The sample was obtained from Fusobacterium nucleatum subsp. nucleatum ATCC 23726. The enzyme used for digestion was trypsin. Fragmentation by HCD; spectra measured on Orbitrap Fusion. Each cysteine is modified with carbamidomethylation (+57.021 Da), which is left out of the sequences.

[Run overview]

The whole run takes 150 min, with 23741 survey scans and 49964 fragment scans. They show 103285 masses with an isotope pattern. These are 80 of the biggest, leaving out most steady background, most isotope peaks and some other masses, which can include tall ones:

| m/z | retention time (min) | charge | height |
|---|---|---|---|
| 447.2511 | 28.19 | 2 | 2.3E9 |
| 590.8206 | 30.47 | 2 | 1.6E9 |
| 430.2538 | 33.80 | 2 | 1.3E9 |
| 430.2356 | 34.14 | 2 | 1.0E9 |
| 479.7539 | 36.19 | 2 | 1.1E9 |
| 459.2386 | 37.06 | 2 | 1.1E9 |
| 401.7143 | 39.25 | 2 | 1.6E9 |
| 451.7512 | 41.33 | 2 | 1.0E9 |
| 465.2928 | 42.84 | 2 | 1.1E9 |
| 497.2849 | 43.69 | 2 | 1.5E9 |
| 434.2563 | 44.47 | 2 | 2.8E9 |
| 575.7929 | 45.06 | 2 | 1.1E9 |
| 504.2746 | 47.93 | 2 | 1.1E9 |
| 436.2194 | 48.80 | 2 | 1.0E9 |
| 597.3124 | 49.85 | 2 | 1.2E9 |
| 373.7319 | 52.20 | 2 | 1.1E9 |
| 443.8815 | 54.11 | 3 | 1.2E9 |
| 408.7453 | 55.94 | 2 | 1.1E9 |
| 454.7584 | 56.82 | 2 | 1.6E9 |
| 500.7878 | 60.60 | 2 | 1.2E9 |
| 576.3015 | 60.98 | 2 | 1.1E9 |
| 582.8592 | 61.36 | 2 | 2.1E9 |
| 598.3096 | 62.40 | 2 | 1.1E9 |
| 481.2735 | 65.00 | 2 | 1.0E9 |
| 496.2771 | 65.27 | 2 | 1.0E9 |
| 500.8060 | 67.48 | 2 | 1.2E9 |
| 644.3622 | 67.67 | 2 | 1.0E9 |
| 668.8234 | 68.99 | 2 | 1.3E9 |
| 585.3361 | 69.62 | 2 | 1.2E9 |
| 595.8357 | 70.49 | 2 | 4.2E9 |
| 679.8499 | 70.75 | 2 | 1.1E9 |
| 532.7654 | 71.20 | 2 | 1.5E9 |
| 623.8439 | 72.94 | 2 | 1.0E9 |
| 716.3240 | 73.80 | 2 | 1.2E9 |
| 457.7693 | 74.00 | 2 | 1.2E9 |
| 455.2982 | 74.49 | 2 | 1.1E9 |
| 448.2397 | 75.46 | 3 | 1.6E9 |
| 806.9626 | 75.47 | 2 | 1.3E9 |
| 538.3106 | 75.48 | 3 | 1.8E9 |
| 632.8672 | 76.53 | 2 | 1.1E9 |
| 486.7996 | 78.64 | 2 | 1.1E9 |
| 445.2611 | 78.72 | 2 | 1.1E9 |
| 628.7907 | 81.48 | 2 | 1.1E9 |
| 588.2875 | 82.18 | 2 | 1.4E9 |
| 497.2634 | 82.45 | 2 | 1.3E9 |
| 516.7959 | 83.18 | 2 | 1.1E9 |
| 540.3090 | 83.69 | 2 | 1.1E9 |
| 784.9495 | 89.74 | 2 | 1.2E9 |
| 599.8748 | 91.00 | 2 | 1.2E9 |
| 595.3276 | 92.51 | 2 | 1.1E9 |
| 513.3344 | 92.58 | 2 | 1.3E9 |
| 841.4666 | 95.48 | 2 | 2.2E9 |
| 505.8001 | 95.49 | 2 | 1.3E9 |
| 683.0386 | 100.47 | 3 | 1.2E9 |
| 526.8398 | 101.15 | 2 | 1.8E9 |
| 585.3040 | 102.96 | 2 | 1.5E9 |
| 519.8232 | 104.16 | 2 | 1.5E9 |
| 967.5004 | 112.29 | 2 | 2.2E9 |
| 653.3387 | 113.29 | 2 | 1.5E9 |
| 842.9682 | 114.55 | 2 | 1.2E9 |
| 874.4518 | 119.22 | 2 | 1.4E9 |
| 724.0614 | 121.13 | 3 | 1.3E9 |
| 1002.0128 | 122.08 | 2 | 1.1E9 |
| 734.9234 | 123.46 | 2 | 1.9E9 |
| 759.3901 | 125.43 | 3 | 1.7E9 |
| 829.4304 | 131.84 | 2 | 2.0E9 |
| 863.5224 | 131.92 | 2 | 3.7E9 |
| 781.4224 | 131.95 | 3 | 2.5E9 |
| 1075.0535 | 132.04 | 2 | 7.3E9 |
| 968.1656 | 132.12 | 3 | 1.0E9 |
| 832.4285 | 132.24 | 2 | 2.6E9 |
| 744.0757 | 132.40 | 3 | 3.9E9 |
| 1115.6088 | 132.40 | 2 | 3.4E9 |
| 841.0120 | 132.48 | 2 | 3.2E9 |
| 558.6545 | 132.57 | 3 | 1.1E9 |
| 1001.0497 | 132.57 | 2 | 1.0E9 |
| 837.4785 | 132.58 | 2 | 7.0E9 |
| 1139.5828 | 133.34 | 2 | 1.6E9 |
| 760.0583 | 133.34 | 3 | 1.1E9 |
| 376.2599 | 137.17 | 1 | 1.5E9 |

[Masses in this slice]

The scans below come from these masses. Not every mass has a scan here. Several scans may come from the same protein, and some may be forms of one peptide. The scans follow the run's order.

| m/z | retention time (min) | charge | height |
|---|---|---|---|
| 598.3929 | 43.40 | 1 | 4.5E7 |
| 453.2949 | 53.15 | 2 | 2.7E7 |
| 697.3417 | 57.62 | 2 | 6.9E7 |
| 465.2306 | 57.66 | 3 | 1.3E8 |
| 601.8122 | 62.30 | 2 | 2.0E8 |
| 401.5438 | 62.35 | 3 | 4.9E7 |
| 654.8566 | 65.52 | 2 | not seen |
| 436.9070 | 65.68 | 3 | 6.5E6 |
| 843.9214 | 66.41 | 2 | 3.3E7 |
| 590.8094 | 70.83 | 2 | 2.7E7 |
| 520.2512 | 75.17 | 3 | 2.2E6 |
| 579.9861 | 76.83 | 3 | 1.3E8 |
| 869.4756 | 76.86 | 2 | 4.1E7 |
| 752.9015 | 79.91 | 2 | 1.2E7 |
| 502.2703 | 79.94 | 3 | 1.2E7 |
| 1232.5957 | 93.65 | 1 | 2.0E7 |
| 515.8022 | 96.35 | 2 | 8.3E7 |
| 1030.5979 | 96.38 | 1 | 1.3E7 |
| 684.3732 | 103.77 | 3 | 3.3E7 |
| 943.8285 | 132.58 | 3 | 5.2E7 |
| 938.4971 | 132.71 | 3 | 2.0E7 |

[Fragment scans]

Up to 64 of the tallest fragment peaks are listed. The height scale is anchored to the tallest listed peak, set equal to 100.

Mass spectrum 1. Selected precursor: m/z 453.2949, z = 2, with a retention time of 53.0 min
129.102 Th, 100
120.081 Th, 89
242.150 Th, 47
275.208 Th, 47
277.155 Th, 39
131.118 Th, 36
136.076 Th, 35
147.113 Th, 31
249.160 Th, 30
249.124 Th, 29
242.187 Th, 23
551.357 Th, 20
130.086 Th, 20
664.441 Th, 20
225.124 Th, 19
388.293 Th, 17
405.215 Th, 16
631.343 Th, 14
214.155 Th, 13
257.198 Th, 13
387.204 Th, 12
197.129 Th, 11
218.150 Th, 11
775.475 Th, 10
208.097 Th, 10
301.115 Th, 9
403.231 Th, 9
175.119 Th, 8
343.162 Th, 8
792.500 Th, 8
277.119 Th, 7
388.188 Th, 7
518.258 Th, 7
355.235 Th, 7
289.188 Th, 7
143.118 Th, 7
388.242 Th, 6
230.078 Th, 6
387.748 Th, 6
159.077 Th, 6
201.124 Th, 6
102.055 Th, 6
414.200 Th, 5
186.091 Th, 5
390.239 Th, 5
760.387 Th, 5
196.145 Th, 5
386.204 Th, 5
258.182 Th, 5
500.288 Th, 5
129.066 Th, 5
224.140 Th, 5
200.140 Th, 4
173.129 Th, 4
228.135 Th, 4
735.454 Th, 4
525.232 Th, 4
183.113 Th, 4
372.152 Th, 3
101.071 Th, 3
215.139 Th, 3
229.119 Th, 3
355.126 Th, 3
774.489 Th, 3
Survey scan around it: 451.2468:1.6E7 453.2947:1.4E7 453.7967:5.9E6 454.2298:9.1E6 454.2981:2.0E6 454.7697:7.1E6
Fragment annotation:
y1 147.113
y2 275.208
y3 388.293
y4 551.357
y5 664.441
y6 792.500
b2 242.150
b3 355.235
y1-H2O 129.102
y1-NH3 130.086
y2-H2O 257.198
y2-NH3 258.182
y6-NH3 775.475
y6-NH3(2+) 388.242
b2-H2O 224.140
b2-NH3 225.124
b4-H2O 500.288
a2 214.155
int. IYI 390.239
int. QIY 405.215
Imm-Q 101.071
Imm-Y 136.076
ID: IQIYIKK (confidence 0.98)
Source protein: Lysine--tRNA ligase (lysS, Q8RG52)

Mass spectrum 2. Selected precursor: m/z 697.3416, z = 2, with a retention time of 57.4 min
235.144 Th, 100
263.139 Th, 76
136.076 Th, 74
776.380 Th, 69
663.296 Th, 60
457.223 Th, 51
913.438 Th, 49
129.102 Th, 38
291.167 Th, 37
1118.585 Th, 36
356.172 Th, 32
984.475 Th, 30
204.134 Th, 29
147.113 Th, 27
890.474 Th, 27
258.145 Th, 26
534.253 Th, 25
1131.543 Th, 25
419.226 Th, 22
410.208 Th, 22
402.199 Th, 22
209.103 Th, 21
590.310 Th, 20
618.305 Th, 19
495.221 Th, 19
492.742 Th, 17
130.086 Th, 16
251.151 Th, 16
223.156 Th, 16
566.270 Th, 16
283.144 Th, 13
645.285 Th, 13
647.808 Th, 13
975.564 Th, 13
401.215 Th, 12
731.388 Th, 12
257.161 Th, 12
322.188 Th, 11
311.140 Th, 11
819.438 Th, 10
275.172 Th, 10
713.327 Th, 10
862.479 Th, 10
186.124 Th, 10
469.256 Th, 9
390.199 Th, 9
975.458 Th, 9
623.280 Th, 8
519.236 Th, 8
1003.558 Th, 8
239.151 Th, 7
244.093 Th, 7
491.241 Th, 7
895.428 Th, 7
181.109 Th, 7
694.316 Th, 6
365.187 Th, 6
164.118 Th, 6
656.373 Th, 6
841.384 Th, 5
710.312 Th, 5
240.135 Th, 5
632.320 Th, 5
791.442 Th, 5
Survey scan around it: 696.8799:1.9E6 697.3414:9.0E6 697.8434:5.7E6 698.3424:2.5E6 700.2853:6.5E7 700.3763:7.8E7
Fragment annotation:
y1 147.113
y2 204.134
y3 291.167
y4 419.226
y5 534.253
y6 663.296
y7 776.380
y8 913.438
y8(2+) 457.223
y9 984.475
y9(2+) 492.742
y10 1131.543
y10(2+) 566.270
y11(2+) 647.808
b2 263.139
b3 410.208
b5 618.305
b6 731.388
b8 975.458
y1-H2O 129.102
y1-NH3 130.086
y2-H2O 186.124
y4-H2O 401.215
y4-NH3 402.199
y6-H2O 645.285
y8-H2O 895.428
a2 235.144
a5 590.310
int. AH-CO 181.109
int. AH 209.103
int. HI-CO 223.156
int. DQ 244.093
int. HI 251.151
int. YF-CO 283.144
int. YF 311.140
int. AHI 322.188
int. FAH 356.172
int. FAHI 469.256
int. HIED 495.221
int. YFAH 519.236
Imm-Y 136.076
ID: VYFAHIEDQSGK (confidence 0.99)
Source protein: Lysine--tRNA ligase (lysS, Q8RG52)

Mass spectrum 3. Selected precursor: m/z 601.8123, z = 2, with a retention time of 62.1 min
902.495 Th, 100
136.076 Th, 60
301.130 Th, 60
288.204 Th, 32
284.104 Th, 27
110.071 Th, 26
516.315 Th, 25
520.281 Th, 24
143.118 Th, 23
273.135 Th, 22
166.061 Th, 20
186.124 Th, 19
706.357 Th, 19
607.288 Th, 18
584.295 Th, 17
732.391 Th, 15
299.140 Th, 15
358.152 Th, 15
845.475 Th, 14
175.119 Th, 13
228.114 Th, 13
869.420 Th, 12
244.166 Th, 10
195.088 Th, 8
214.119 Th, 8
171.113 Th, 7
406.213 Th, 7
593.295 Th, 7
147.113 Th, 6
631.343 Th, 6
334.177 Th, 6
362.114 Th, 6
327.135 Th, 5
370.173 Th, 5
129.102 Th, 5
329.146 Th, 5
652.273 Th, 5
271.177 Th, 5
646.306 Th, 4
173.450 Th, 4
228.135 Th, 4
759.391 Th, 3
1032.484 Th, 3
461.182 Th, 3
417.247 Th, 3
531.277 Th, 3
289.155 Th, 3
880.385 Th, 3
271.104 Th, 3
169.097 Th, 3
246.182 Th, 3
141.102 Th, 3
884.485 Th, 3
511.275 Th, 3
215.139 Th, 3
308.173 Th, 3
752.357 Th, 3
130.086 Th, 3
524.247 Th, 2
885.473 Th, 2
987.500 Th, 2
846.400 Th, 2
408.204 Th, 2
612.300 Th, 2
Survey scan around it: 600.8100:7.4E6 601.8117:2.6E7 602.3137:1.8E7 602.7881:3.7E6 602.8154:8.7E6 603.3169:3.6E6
Fragment annotation:
y1 175.119
y2 288.204
y3 417.247
y4 516.315
y5 631.343
y6 732.391
y7 845.475
y8 902.495
y9(2+) 520.281
b2 301.130
b3 358.152
y2-NH3 271.177
y8-H2O 884.485
y8-NH3 885.473
y9-H2O(2+) 511.275
a2 273.135
p-NH3(2+) 593.295
int. GL-CO 143.118
int. GL 171.113
int. HG 195.088
int. LT 215.139
int. HGL 308.173
Imm-H 110.071
Imm-Y 136.076
ID: YHGLTDVEIR (confidence 0.99)
Source protein: Lysine--tRNA ligase (lysS, Q8RG52)

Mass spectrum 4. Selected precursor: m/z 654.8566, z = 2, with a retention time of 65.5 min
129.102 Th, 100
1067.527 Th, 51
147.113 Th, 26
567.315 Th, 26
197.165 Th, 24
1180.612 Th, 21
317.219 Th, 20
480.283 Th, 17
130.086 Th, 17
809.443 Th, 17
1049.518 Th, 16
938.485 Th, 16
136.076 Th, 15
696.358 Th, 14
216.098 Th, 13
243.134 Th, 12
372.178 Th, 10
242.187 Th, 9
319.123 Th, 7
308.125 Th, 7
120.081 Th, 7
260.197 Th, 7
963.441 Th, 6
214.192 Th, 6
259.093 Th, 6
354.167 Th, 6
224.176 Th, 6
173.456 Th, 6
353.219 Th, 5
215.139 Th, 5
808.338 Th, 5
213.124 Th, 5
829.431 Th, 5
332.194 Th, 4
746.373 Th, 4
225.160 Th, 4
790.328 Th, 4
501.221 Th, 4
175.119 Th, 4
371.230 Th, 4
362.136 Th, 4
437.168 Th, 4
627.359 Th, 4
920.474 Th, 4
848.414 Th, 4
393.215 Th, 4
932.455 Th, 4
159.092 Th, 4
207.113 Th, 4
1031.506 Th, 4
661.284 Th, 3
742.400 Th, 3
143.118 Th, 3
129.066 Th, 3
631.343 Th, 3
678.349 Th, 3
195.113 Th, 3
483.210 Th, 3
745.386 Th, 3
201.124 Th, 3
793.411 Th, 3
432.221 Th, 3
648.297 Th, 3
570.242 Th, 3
Fragment annotation:
y1 147.113
y2 260.197
y3 317.219
y4 480.283
y5 567.315
y6 696.358
y7 809.443
y8 938.485
y9 1067.527
y10 1180.612
b2 242.187
b3 371.230
b6 742.400
b7 829.431
b9 1049.518
y1-H2O 129.102
y1-NH3 130.086
y6-H2O 678.349
y8-H2O 920.474
b2-H2O 224.176
b2-NH3 225.160
b3-H2O 353.219
b9-H2O 1031.506
a2 214.192
int. IE-CO 215.139
int. IE 243.134
int. EE 259.093
int. SYG 308.125
int. IEE-H2O 354.167
int. IEE 372.178
int. ESYG 437.168
int. EELE 501.221
Imm-Y 136.076
ID: KIEELESYGIK (confidence 0.99)
Source protein: Lysine--tRNA ligase (lysS, Q8RG52)

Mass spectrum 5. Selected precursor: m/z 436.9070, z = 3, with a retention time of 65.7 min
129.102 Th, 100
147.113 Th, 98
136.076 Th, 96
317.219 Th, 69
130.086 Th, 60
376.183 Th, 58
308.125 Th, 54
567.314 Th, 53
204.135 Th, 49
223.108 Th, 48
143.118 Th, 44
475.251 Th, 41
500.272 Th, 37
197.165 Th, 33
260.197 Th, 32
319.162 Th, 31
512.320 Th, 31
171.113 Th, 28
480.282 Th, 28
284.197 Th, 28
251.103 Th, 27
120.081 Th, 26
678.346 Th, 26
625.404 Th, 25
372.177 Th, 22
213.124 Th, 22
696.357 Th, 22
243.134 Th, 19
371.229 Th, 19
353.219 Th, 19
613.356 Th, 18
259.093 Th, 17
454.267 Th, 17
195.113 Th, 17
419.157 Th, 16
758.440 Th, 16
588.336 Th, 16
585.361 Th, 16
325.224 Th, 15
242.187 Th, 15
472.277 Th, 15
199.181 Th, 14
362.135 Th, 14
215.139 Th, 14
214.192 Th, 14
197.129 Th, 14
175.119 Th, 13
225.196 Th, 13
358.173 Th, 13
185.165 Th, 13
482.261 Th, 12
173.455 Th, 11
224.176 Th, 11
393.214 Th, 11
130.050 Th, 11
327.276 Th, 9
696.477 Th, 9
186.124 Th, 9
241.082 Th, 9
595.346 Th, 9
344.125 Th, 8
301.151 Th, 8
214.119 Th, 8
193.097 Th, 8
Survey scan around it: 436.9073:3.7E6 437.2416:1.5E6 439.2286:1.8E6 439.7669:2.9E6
Same neutral mass as scan 4, in a different charge state and at about the same time. The peaks in common include that scan's b2, b3, y1, y2, y3, y4, y5 and y6.
Fragment annotation:
y1 147.113
y2 260.197
y3 317.219
y4 480.282
y5 567.314
y6 696.357
b2 242.187
b3 371.229
b4 500.272
b5 613.356
y1-H2O 129.102
y1-NH3 130.086
y6-H2O 678.346
b2-H2O 224.176
b3-H2O 353.219
b4-H2O 482.261
b5-H2O 595.346
a2 214.192
a4 472.277
a5 585.361
int. SYG 308.125
int. IEE 372.177
Imm-Y 136.076
ID: KIEELESYGIK (confidence 0.99)
Source protein: Lysine--tRNA ligase (lysS, Q8RG52)

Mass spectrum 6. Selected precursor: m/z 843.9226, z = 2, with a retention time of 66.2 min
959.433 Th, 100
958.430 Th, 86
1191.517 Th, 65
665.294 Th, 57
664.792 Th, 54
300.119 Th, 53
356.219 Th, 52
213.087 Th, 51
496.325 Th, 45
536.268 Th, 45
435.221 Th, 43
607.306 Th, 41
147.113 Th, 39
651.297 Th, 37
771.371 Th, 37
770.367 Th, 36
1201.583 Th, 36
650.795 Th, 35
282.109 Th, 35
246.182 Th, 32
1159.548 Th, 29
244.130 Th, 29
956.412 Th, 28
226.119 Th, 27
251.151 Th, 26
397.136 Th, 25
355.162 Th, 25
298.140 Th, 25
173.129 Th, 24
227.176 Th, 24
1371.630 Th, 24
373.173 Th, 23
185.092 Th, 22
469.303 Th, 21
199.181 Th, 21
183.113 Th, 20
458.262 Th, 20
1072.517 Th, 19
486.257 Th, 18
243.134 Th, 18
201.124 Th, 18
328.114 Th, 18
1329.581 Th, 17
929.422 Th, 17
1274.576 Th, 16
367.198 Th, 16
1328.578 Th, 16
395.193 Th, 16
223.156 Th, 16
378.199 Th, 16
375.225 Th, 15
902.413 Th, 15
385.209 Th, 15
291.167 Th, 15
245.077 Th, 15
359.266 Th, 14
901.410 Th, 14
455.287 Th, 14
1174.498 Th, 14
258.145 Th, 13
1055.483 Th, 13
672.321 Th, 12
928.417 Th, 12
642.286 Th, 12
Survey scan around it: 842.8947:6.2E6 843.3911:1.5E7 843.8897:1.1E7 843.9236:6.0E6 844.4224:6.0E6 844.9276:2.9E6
Fragment annotation:
y1 147.113
y2 246.182
y3 359.266
y4 496.325
y10 1201.583
b2 244.130
b3 373.173
b4 486.257
b6 672.321
b8 929.422
b10 1191.517
b11 1328.578
b11(2+) 664.792
b2-H2O 226.119
b3-H2O 355.162
b10-NH3 1174.498
a4 458.262
b11(2+)+i 665.294
b11+i 1329.581
ID: KDELGEEQFDHIVK (confidence 0.50) / KDEIGEEQFDHIVK (confidence 0.50)
These differ only by I and L, which have the same mass.
Source protein: Lysine--tRNA ligase (lysS, Q8RG52)
Probably co-isolated: VTDPDSIGMYATGSGSK/2 at m/z 843.39, with b2 201.124, y3 291.167, y4 378.199, y5 435.221, y6 536.268, y7 607.306, y8 770.367, y9 901.410, y10 958.430

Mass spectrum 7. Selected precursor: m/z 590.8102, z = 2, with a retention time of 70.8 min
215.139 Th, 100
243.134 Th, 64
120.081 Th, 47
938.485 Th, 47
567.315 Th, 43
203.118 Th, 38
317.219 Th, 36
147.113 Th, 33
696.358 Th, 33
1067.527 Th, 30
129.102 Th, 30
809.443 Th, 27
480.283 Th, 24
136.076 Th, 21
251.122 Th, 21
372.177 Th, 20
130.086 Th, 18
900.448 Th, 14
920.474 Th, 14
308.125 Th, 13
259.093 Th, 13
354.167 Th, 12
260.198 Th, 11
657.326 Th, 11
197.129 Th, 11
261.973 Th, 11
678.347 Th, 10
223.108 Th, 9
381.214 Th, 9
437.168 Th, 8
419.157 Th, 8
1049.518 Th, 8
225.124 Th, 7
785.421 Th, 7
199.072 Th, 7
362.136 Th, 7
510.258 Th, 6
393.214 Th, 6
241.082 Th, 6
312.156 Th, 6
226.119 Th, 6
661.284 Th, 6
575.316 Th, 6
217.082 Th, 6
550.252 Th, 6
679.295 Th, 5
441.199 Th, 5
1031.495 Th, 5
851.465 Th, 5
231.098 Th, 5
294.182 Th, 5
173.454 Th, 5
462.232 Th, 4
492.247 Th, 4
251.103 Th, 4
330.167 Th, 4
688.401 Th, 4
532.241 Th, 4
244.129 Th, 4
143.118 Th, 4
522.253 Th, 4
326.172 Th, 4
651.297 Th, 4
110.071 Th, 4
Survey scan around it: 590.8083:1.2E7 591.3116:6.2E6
Against scan 4, the neutral mass is about 128.09 Da lighter. Shared peaks include that scan's y2, y3, y4, y5, y6, y7, y8 and y9. Moved by the same mass: scan 4's b3 to 243.134 (b2 here).
Fragment annotation:
y1 147.113
y2 260.198
y3 317.219
y4 480.283
y5 567.315
y6 696.358
y7 809.443
y8 938.485
y9 1067.527
b2 243.134
b3 372.177
y1-H2O 129.102
y1-NH3 130.086
y6-H2O 678.347
y8-H2O 920.474
y9-H2O 1049.518
b2-H2O 225.124
b3-H2O 354.167
a2 215.139
int. ES-H2O 199.072
int. ES 217.082
int. SY-CO 223.108
int. EE-CO 231.098
int. EE-H2O 241.082
int. SY 251.103
int. EE 259.093
int. SYG 308.125
int. LES-H2O 312.156
int. LES 330.167
int. ESYG 437.168
Imm-Y 136.076
ID: IEELESYGIK (confidence 0.99)
Source protein: Lysine--tRNA ligase (lysS, Q8RG52)

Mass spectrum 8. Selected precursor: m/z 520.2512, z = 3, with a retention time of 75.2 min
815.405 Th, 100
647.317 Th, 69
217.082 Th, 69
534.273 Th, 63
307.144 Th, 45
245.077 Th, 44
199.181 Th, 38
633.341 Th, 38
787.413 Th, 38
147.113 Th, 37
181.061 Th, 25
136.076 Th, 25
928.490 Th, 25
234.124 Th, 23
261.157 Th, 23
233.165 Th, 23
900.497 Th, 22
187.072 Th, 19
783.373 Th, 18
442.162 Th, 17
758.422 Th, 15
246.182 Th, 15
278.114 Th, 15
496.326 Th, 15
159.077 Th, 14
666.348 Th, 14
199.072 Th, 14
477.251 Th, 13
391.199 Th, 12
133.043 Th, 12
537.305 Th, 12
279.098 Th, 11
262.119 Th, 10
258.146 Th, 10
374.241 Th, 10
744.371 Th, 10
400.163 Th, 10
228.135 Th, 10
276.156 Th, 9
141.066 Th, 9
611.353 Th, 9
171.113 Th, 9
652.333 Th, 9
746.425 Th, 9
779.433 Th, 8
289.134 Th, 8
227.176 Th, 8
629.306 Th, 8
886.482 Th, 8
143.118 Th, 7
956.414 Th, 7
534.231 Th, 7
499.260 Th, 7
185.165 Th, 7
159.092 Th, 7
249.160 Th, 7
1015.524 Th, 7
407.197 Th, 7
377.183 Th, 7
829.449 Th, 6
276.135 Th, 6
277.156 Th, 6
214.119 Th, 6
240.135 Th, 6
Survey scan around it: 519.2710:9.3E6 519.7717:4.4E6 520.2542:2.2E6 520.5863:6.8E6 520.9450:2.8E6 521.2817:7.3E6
Fragment annotation:
y1 147.113
y2 246.182
y4 496.326
y5 611.353
y6 758.422
y7 886.482
y8 1015.524
b2 245.077
y8-H2O(2+) 499.260
a2 217.082
ID: DELGEEQFDHIVK (confidence 0.50) / DEIGEEQFDHIVK (confidence 0.50)
These differ only by I and L, which have the same mass.
Source protein: Lysine--tRNA ligase (lysS, Q8RG52)
Probably co-isolated: LFRDDPAIVGGLCK/3 at m/z 520.95, with y2 307.144, y4 477.251, y5 534.273, y6 633.341, b5 647.317, b6 744.371, y7 746.425, b7 815.405, b8 928.490

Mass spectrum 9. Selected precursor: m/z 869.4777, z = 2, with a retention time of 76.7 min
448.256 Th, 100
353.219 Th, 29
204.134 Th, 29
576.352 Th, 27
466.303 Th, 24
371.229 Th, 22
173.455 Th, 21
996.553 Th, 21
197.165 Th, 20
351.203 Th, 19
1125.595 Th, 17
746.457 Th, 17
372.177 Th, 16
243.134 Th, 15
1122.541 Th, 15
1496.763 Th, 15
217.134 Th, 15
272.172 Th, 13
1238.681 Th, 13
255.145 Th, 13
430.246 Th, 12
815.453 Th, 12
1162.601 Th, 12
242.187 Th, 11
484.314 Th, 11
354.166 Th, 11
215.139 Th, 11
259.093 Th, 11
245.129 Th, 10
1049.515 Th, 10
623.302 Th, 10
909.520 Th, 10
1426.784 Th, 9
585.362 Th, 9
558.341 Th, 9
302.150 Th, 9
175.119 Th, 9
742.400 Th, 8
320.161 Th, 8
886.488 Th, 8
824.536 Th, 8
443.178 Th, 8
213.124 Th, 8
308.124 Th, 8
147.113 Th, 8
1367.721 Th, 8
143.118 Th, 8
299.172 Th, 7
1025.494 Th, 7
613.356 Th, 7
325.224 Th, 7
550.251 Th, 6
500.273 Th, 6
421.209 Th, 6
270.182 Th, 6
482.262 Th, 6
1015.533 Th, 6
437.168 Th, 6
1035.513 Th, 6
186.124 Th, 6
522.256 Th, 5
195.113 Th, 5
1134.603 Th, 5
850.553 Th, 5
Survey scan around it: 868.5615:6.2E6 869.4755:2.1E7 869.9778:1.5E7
Against scan 5, this peptide measures about 429.24 Da heavier. Recurring here: that scan's b2, b3, b4, b5 and y1. Moved by the same mass: scan 5's y3 to 746.457 (y7 here), y4 to 909.520 (y8 here), y5 to 996.553 (y9 here), y6 to 1125.595 (y10 here).
Fragment annotation:
y1 147.113
y2 204.134
y3 351.203
y4 448.256
y5 576.352
y7 746.457
y8 909.520
y9 996.553
y10 1125.595
y11 1238.681
y12 1367.721
y13 1496.763
b2 242.187
b3 371.229
b4 500.273
b5 613.356
b6 742.400
b9 1049.515
b10 1162.601
y2-H2O 186.124
y4-H2O 430.246
b3-H2O 353.219
b4-H2O 482.262
a5 585.362
a10 1134.603
int. IE-CO 215.139
int. PF-CO 217.134
int. IE 243.134
int. PF 245.129
int. EE 259.093
int. PFG 302.150
int. SYG 308.124
int. IEE-H2O 354.166
int. IEE 372.177
int. SYGI 421.209
int. ESYG 437.168
ID: KIEELESYGIKPFGK (confidence 0.99)
Source protein: Lysine--tRNA ligase (lysS, Q8RG52)

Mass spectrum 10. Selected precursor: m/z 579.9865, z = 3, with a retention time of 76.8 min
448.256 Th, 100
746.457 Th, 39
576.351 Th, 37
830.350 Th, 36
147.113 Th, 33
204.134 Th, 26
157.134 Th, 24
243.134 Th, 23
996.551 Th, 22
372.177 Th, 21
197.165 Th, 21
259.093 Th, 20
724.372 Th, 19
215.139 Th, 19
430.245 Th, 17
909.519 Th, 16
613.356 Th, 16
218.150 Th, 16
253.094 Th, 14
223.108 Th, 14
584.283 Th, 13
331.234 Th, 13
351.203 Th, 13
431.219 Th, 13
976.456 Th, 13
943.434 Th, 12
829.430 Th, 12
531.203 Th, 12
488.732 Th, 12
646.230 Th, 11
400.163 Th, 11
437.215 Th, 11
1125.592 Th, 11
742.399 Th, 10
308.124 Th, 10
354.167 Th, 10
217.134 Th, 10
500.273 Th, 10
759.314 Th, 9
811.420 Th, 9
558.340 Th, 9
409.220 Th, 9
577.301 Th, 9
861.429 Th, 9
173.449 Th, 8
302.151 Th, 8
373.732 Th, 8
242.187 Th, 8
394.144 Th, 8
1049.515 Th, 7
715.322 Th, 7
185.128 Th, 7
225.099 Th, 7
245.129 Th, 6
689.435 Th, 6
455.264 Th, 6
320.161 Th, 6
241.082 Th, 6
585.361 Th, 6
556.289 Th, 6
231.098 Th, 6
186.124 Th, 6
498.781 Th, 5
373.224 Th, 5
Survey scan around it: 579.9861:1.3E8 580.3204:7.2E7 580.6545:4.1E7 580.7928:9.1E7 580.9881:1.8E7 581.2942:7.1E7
The same neutral mass as scan 9, in a different charge state and at about the same time. The peaks in common include that scan's y2, y3, y4, y5, y7, y8, y9 and y10.
Fragment annotation:
y1 147.113
y2 204.134
y3 351.203
y4 448.256
y5 576.351
y6 689.435
y7 746.457
y7(2+) 373.732
y8 909.519
y8(2+) 455.264
y9 996.551
y9(2+) 498.781
y10 1125.592
b2 242.187
b4 500.273
b5 613.356
b6 742.399
b7 829.430
b9 1049.515
y2-H2O 186.124
y4-H2O 430.245
b7-H2O 811.420
a5 585.361
int. IE-CO 215.139
int. PF-CO 217.134
int. EE-CO 231.098
int. EE-H2O 241.082
int. IE 243.134
int. PF 245.129
int. EE 259.093
int. PFG 302.151
int. SYG 308.124
int. IEE-H2O 354.167
int. IEE 372.177
int. KPF 373.224
ID: KIEELESYGIKPFGK (confidence 0.99)
Source protein: Lysine--tRNA ligase (lysS, Q8RG52)
Probably co-isolated: ALDHFMDLAK/2 at m/z 580.79, with b2 185.128, y2 218.150, y3 331.234, b4 437.215, y5 577.301, b5 584.283, b6 715.322, y6 724.372, b7 830.350, y7 861.429, b8 943.434, y8 976.456

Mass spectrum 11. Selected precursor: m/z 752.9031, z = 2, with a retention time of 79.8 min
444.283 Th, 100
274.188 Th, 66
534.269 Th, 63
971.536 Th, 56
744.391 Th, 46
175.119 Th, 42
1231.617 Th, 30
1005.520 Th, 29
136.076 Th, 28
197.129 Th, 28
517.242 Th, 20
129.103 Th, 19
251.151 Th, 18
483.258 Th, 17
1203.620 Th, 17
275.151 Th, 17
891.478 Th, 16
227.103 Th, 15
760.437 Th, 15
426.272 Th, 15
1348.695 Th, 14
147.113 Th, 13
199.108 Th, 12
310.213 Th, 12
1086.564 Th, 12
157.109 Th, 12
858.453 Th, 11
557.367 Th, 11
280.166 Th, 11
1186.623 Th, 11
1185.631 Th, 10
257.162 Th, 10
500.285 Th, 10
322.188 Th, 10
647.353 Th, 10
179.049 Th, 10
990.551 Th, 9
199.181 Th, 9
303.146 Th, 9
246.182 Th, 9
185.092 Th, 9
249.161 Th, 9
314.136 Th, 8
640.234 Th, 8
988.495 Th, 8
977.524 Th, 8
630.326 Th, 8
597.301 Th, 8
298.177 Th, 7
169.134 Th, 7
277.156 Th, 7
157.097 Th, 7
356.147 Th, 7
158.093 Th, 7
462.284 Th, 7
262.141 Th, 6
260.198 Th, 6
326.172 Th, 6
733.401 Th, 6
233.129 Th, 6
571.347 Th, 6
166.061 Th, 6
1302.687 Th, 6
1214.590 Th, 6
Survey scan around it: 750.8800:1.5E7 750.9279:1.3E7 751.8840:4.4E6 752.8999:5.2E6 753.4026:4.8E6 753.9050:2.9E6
Fragment annotation:
y1 175.119
y2 274.188
y4 500.285
y7 858.453
y8 971.536
y9 1086.564
y10 1185.631
y11 1348.695
b4 534.269
b5 647.353
b6 760.437
b7 891.478
b8 1005.520
b10 1231.617
y1-H2O 157.109
y1-NH3 158.093
y2-NH3 257.162
y4-NH3 483.258
y5-NH3 597.301
b2-NH3 303.146
b4-NH3 517.242
b5-NH3 630.326
b8-NH3 988.495
b10-NH3 1214.590
a8 977.524
a10 1203.620
p-NH3(2+) 744.391
int. PE-CO 199.108
int. PE 227.103
int. PEV 326.172
Imm-Y 136.076
ID: RYVDLIMNPEVR (confidence 0.99)
Source protein: Lysine--tRNA ligase (lysS, Q8RG52)

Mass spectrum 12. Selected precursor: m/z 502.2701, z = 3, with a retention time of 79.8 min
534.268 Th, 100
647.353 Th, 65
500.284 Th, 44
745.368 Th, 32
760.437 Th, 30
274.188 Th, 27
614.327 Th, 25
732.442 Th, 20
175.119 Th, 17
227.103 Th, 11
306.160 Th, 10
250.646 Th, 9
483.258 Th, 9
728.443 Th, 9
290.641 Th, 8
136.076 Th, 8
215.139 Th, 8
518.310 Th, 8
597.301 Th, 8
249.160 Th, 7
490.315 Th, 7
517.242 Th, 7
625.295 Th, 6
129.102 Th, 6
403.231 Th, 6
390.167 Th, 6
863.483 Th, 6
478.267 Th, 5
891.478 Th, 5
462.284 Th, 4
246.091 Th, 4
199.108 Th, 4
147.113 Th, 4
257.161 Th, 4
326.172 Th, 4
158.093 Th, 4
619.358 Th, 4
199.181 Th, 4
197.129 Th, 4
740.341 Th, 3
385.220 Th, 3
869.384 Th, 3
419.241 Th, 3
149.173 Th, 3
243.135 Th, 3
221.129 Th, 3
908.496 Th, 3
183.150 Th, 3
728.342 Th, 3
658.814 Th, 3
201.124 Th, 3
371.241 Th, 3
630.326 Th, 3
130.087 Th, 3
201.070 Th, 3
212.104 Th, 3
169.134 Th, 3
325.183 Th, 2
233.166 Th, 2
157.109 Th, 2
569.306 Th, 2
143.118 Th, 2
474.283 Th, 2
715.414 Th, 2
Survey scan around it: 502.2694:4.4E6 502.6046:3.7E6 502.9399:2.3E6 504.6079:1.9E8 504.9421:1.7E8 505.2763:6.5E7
Same neutral mass as scan 11, at another charge and at about the same time. The peaks in common include that scan's b4, b5, b6, b7, y1, y2 and y4.
Fragment annotation:
y1 175.119
y2 274.188
y3 403.231
y4 500.284
y4(2+) 250.646
y5 614.327
y6 745.368
b3 419.241
b4 534.268
b5 647.353
b6 760.437
b7 891.478
y1-H2O 157.109
y1-NH3 158.093
y2-NH3 257.161
y3-H2O 385.220
y4-NH3 483.258
y5-NH3 597.301
y6-NH3 728.342
b4-NH3 517.242
b5-NH3 630.326
a5 619.358
a6 732.442
a7 863.483
int. PE-CO 199.108
int. NP 212.104
int. PE 227.103
int. MN 246.091
int. PEV 326.172
Imm-Y 136.076
ID: RYVDLIMNPEVR (confidence 0.99)
Source protein: Lysine--tRNA ligase (lysS, Q8RG52)

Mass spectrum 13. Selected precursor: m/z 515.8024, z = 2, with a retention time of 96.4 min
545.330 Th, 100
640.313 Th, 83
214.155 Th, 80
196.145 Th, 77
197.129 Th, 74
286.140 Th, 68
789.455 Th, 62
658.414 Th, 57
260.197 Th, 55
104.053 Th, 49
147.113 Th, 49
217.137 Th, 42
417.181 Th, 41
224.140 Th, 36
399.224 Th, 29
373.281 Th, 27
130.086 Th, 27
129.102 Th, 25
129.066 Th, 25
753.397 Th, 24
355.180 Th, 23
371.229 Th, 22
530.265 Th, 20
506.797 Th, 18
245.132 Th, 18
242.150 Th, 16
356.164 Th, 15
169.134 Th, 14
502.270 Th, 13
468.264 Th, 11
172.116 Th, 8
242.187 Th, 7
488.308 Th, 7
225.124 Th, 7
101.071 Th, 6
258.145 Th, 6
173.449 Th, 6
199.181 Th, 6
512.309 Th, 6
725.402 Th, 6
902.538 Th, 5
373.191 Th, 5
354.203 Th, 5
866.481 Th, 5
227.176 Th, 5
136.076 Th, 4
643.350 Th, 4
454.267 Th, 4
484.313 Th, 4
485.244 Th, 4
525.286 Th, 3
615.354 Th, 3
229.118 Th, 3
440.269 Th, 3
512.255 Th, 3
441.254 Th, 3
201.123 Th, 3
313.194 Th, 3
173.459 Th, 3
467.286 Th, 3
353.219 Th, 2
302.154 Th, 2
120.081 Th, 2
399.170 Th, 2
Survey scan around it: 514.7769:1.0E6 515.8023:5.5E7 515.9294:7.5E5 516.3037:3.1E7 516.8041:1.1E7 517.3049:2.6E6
Fragment annotation:
y1 147.113
y2 260.197
y3 373.281
y4 488.308
y5 545.330
y6 658.414
y7 789.455
y8 902.538
b2 242.150
b3 373.191
y1-H2O 129.102
y1-NH3 130.086
y2-H2O 242.187
b2-H2O 224.140
b2-NH3 225.124
b3-H2O 355.180
b3-NH3 356.164
b4-H2O 468.264
b5-H2O 525.286
b6-H2O 640.313
b7-H2O 753.397
b8-H2O 866.481
a1 101.071
a2 214.155
p-H2O(2+) 506.797
int. IL-CO 199.181
int. DI-CO 201.123
int. IM-CO 217.137
int. IL 227.176
int. DI 229.118
int. IM 245.132
int. IGD 286.140
int. MIG 302.154
int. IGDI 399.224
int. MIGD 417.181
Imm-M 104.053
ID: QIMIGDILK (confidence 0.99)
Source protein: Lysine--tRNA ligase (lysS, Q8RG52)

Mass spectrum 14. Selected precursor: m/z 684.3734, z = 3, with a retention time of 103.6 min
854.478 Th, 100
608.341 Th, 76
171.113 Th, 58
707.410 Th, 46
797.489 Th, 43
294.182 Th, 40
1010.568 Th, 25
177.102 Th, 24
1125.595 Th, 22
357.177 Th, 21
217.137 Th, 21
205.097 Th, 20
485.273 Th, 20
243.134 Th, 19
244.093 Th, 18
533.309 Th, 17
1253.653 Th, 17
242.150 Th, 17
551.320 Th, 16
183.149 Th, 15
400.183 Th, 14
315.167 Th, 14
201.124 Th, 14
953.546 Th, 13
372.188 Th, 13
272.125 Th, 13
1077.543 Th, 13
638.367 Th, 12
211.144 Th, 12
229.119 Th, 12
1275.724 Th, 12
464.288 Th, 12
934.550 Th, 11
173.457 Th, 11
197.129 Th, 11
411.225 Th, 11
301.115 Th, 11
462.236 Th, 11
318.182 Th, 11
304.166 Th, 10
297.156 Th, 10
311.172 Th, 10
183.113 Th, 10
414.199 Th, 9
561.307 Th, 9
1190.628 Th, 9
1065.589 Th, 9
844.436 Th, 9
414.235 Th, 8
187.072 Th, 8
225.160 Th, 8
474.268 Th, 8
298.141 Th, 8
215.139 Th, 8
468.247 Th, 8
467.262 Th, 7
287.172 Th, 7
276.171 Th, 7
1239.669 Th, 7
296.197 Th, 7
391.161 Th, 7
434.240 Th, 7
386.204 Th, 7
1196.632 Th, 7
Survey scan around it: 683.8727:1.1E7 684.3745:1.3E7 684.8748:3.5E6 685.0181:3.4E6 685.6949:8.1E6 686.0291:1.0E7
Fragment annotation:
y6 474.268
y7(2+) 294.182
y9 797.489
y10 934.550
y11 1065.589
y13 1275.724
y13(2+) 638.367
b2 205.097
b3 318.182
y2-NH3 201.124
a2 177.102
ID: GFLEVETPLMHPILGGAAAK (confidence 0.45) / GFLEVETPIMHPILGGAAAK (confidence 0.45)
These differ only by I and L, which have the same mass.
Source protein: Lysine--tRNA ligase (lysS, Q8RG52)

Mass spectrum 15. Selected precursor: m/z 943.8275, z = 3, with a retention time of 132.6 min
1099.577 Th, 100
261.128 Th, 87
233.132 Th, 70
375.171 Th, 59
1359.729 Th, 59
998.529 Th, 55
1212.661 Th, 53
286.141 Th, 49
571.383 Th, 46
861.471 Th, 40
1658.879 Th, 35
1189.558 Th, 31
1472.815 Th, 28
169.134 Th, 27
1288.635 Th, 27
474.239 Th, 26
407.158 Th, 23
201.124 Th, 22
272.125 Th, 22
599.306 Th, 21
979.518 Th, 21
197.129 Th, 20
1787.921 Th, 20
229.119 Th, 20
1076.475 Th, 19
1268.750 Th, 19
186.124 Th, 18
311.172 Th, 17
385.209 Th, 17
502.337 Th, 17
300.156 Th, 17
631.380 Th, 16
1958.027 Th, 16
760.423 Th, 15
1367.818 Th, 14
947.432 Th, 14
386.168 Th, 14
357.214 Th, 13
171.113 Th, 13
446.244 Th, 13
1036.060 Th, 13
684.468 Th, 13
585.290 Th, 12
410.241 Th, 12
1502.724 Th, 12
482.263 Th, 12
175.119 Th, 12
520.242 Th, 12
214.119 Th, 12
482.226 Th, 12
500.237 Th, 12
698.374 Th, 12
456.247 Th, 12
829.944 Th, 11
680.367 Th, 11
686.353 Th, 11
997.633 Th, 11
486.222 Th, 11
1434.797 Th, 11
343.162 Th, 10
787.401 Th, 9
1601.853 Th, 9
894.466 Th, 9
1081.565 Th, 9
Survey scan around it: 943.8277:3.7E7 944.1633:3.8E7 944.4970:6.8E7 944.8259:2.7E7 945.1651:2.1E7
Fragment annotation:
y1 175.119
y4 502.337
y5 631.380
y6 760.423
y7 861.471
y8 998.529
y9 1099.577
y10 1212.661
y11 1359.729
y11(2+) 680.367
y12 1472.815
y13 1601.853
y14 1658.879
y14(2+) 829.944
y15 1787.921
y15(2+) 894.466
y17 1958.027
y17(2+) 979.518
y18(2+) 1036.060
b2 261.128
b3 375.171
b4 474.239
y3-H2O(2+) 186.124
y9-H2O 1081.565
b2-CH4SO 197.129
b3-CH4SO 311.172
b4-CH4SO 410.241
a2 233.132
a4 446.244
int. IG 171.113
int. NV 214.119
int. VGD 272.125
int. GLE 300.156
int. NVGD 386.168
ID: M[+15.9949]LNVGDIIGLEGELFITHTEELTLR (confidence 0.50) / M[+15.9949]LNVGDIIGIEGELFITHTEELTLR (confidence 0.50)
These differ only by I and L, which have the same mass.
Source protein: Lysine--tRNA ligase (lysS, Q8RG52)
Probably co-isolated: DLGVDVVLECTGFFTSK/2 at m/z 943.97, with b2 229.119, b3 286.141, b4 385.209, y4 482.263, b5 500.237, b6 599.306, y6 686.353, b7 698.374, y7 787.401, y8 947.432, y9 1076.475, y10 1189.558, y11 1288.635, y13 1502.724

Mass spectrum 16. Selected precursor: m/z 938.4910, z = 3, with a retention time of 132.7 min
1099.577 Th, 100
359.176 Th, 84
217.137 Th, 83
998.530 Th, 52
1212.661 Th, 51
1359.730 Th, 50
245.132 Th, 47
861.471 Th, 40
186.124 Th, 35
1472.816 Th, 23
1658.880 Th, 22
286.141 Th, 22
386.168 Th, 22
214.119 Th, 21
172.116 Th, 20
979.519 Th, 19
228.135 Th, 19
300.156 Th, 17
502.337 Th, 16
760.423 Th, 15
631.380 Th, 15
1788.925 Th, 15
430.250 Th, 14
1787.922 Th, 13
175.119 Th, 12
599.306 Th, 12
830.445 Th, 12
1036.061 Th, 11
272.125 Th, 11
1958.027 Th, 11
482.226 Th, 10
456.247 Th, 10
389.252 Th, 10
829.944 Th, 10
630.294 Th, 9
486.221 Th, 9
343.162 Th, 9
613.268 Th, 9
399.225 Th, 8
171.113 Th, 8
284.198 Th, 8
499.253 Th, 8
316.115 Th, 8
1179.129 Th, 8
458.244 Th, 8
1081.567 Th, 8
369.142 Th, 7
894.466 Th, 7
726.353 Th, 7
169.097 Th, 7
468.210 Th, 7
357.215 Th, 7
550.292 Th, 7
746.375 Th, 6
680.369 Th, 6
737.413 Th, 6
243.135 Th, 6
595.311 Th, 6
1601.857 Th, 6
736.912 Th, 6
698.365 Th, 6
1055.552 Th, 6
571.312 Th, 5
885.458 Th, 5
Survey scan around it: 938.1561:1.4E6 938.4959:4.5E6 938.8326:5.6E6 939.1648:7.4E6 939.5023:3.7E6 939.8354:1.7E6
Fragment annotation:
y1 175.119
y3 389.252
y4 502.337
y5 631.380
y6 760.423
y7 861.471
y8 998.530
y9 1099.577
y9(2+) 550.292
y10 1212.661
y11 1359.730
y11(2+) 680.369
y12 1472.816
y12(2+) 736.912
y13 1601.857
y14 1658.880
y14(2+) 829.944
y15 1787.922
y15(2+) 894.466
y17 1958.027
y17(2+) 979.519
y18(2+) 1036.061
b2 245.132
b3 359.176
b4 458.244
b6 630.294
y3-H2O(2+) 186.124
y9-H2O 1081.567
y15-H2O(2+) 885.458
b6-NH3 613.268
b7-NH3 726.353
a2 217.137
a4 430.250
int. IG 171.113
int. NV 214.119
int. LN 228.135
int. LE 243.135
int. VGD 272.125
int. IIG 284.198
int. GDI 286.141
int. GLE 300.156
int. EGE 316.115
int. NVGD 386.168
int. GDII 399.225
y12(2+)+i 737.413
y14(2+)+i 830.445
y15+i 1788.925
ID: MLNVGDIIGLEGELFITHTEELTLR (confidence 0.45) / MLNVGDIIGIEGELFITHTEELTLR (confidence 0.45)
These differ only by I and L, which have the same mass.
Source protein: Lysine--tRNA ligase (lysS, Q8RG52)

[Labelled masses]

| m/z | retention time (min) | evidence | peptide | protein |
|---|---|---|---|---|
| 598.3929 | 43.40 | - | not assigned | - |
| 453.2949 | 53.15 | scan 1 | IQIYIKK | lysS |
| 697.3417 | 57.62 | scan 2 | VYFAHIEDQSGK | lysS |
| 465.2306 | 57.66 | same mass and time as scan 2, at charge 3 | VYFAHIEDQSGK | lysS |
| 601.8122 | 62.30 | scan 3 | YHGLTDVEIR | lysS |
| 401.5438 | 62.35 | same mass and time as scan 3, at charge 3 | YHGLTDVEIR | lysS |
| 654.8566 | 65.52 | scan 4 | KIEELESYGIK | lysS |
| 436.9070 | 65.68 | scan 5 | KIEELESYGIK | lysS |
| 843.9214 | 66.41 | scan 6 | KDELGEEQFDHIVK (I or L uncertain) | lysS |
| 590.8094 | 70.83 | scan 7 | IEELESYGIK | lysS |
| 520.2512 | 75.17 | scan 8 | DELGEEQFDHIVK (I or L uncertain) | lysS |
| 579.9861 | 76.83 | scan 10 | KIEELESYGIKPFGK | lysS |
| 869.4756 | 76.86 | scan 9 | KIEELESYGIKPFGK | lysS |
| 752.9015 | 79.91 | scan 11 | RYVDLIMNPEVR | lysS |
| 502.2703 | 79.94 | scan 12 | RYVDLIMNPEVR | lysS |
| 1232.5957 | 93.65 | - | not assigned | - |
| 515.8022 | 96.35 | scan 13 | QIMIGDILK | lysS |
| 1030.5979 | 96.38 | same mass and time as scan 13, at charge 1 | QIMIGDILK | lysS |
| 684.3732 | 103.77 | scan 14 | GFLEVETPLMHPILGGAAAK (I or L uncertain) | lysS |
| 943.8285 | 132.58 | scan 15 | M[+15.9949]LNVGDIIGLEGELFITHTEELTLR (I or L uncertain) | lysS |
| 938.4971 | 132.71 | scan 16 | MLNVGDIIGLEGELFITHTEELTLR (I or L uncertain) | lysS |

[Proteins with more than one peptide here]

- Scans 1, 2, 3, 4, 5, 6, 7, 8, 9, 10, 11, 12, 13, 14, 15 and 16: 12 peptides of Lysine--tRNA ligase (lysS, Q8RG52). These scans cover residues 20-34, 39-47, 71-127, 145-154, 158-169 and 190-209 of its 493 residues.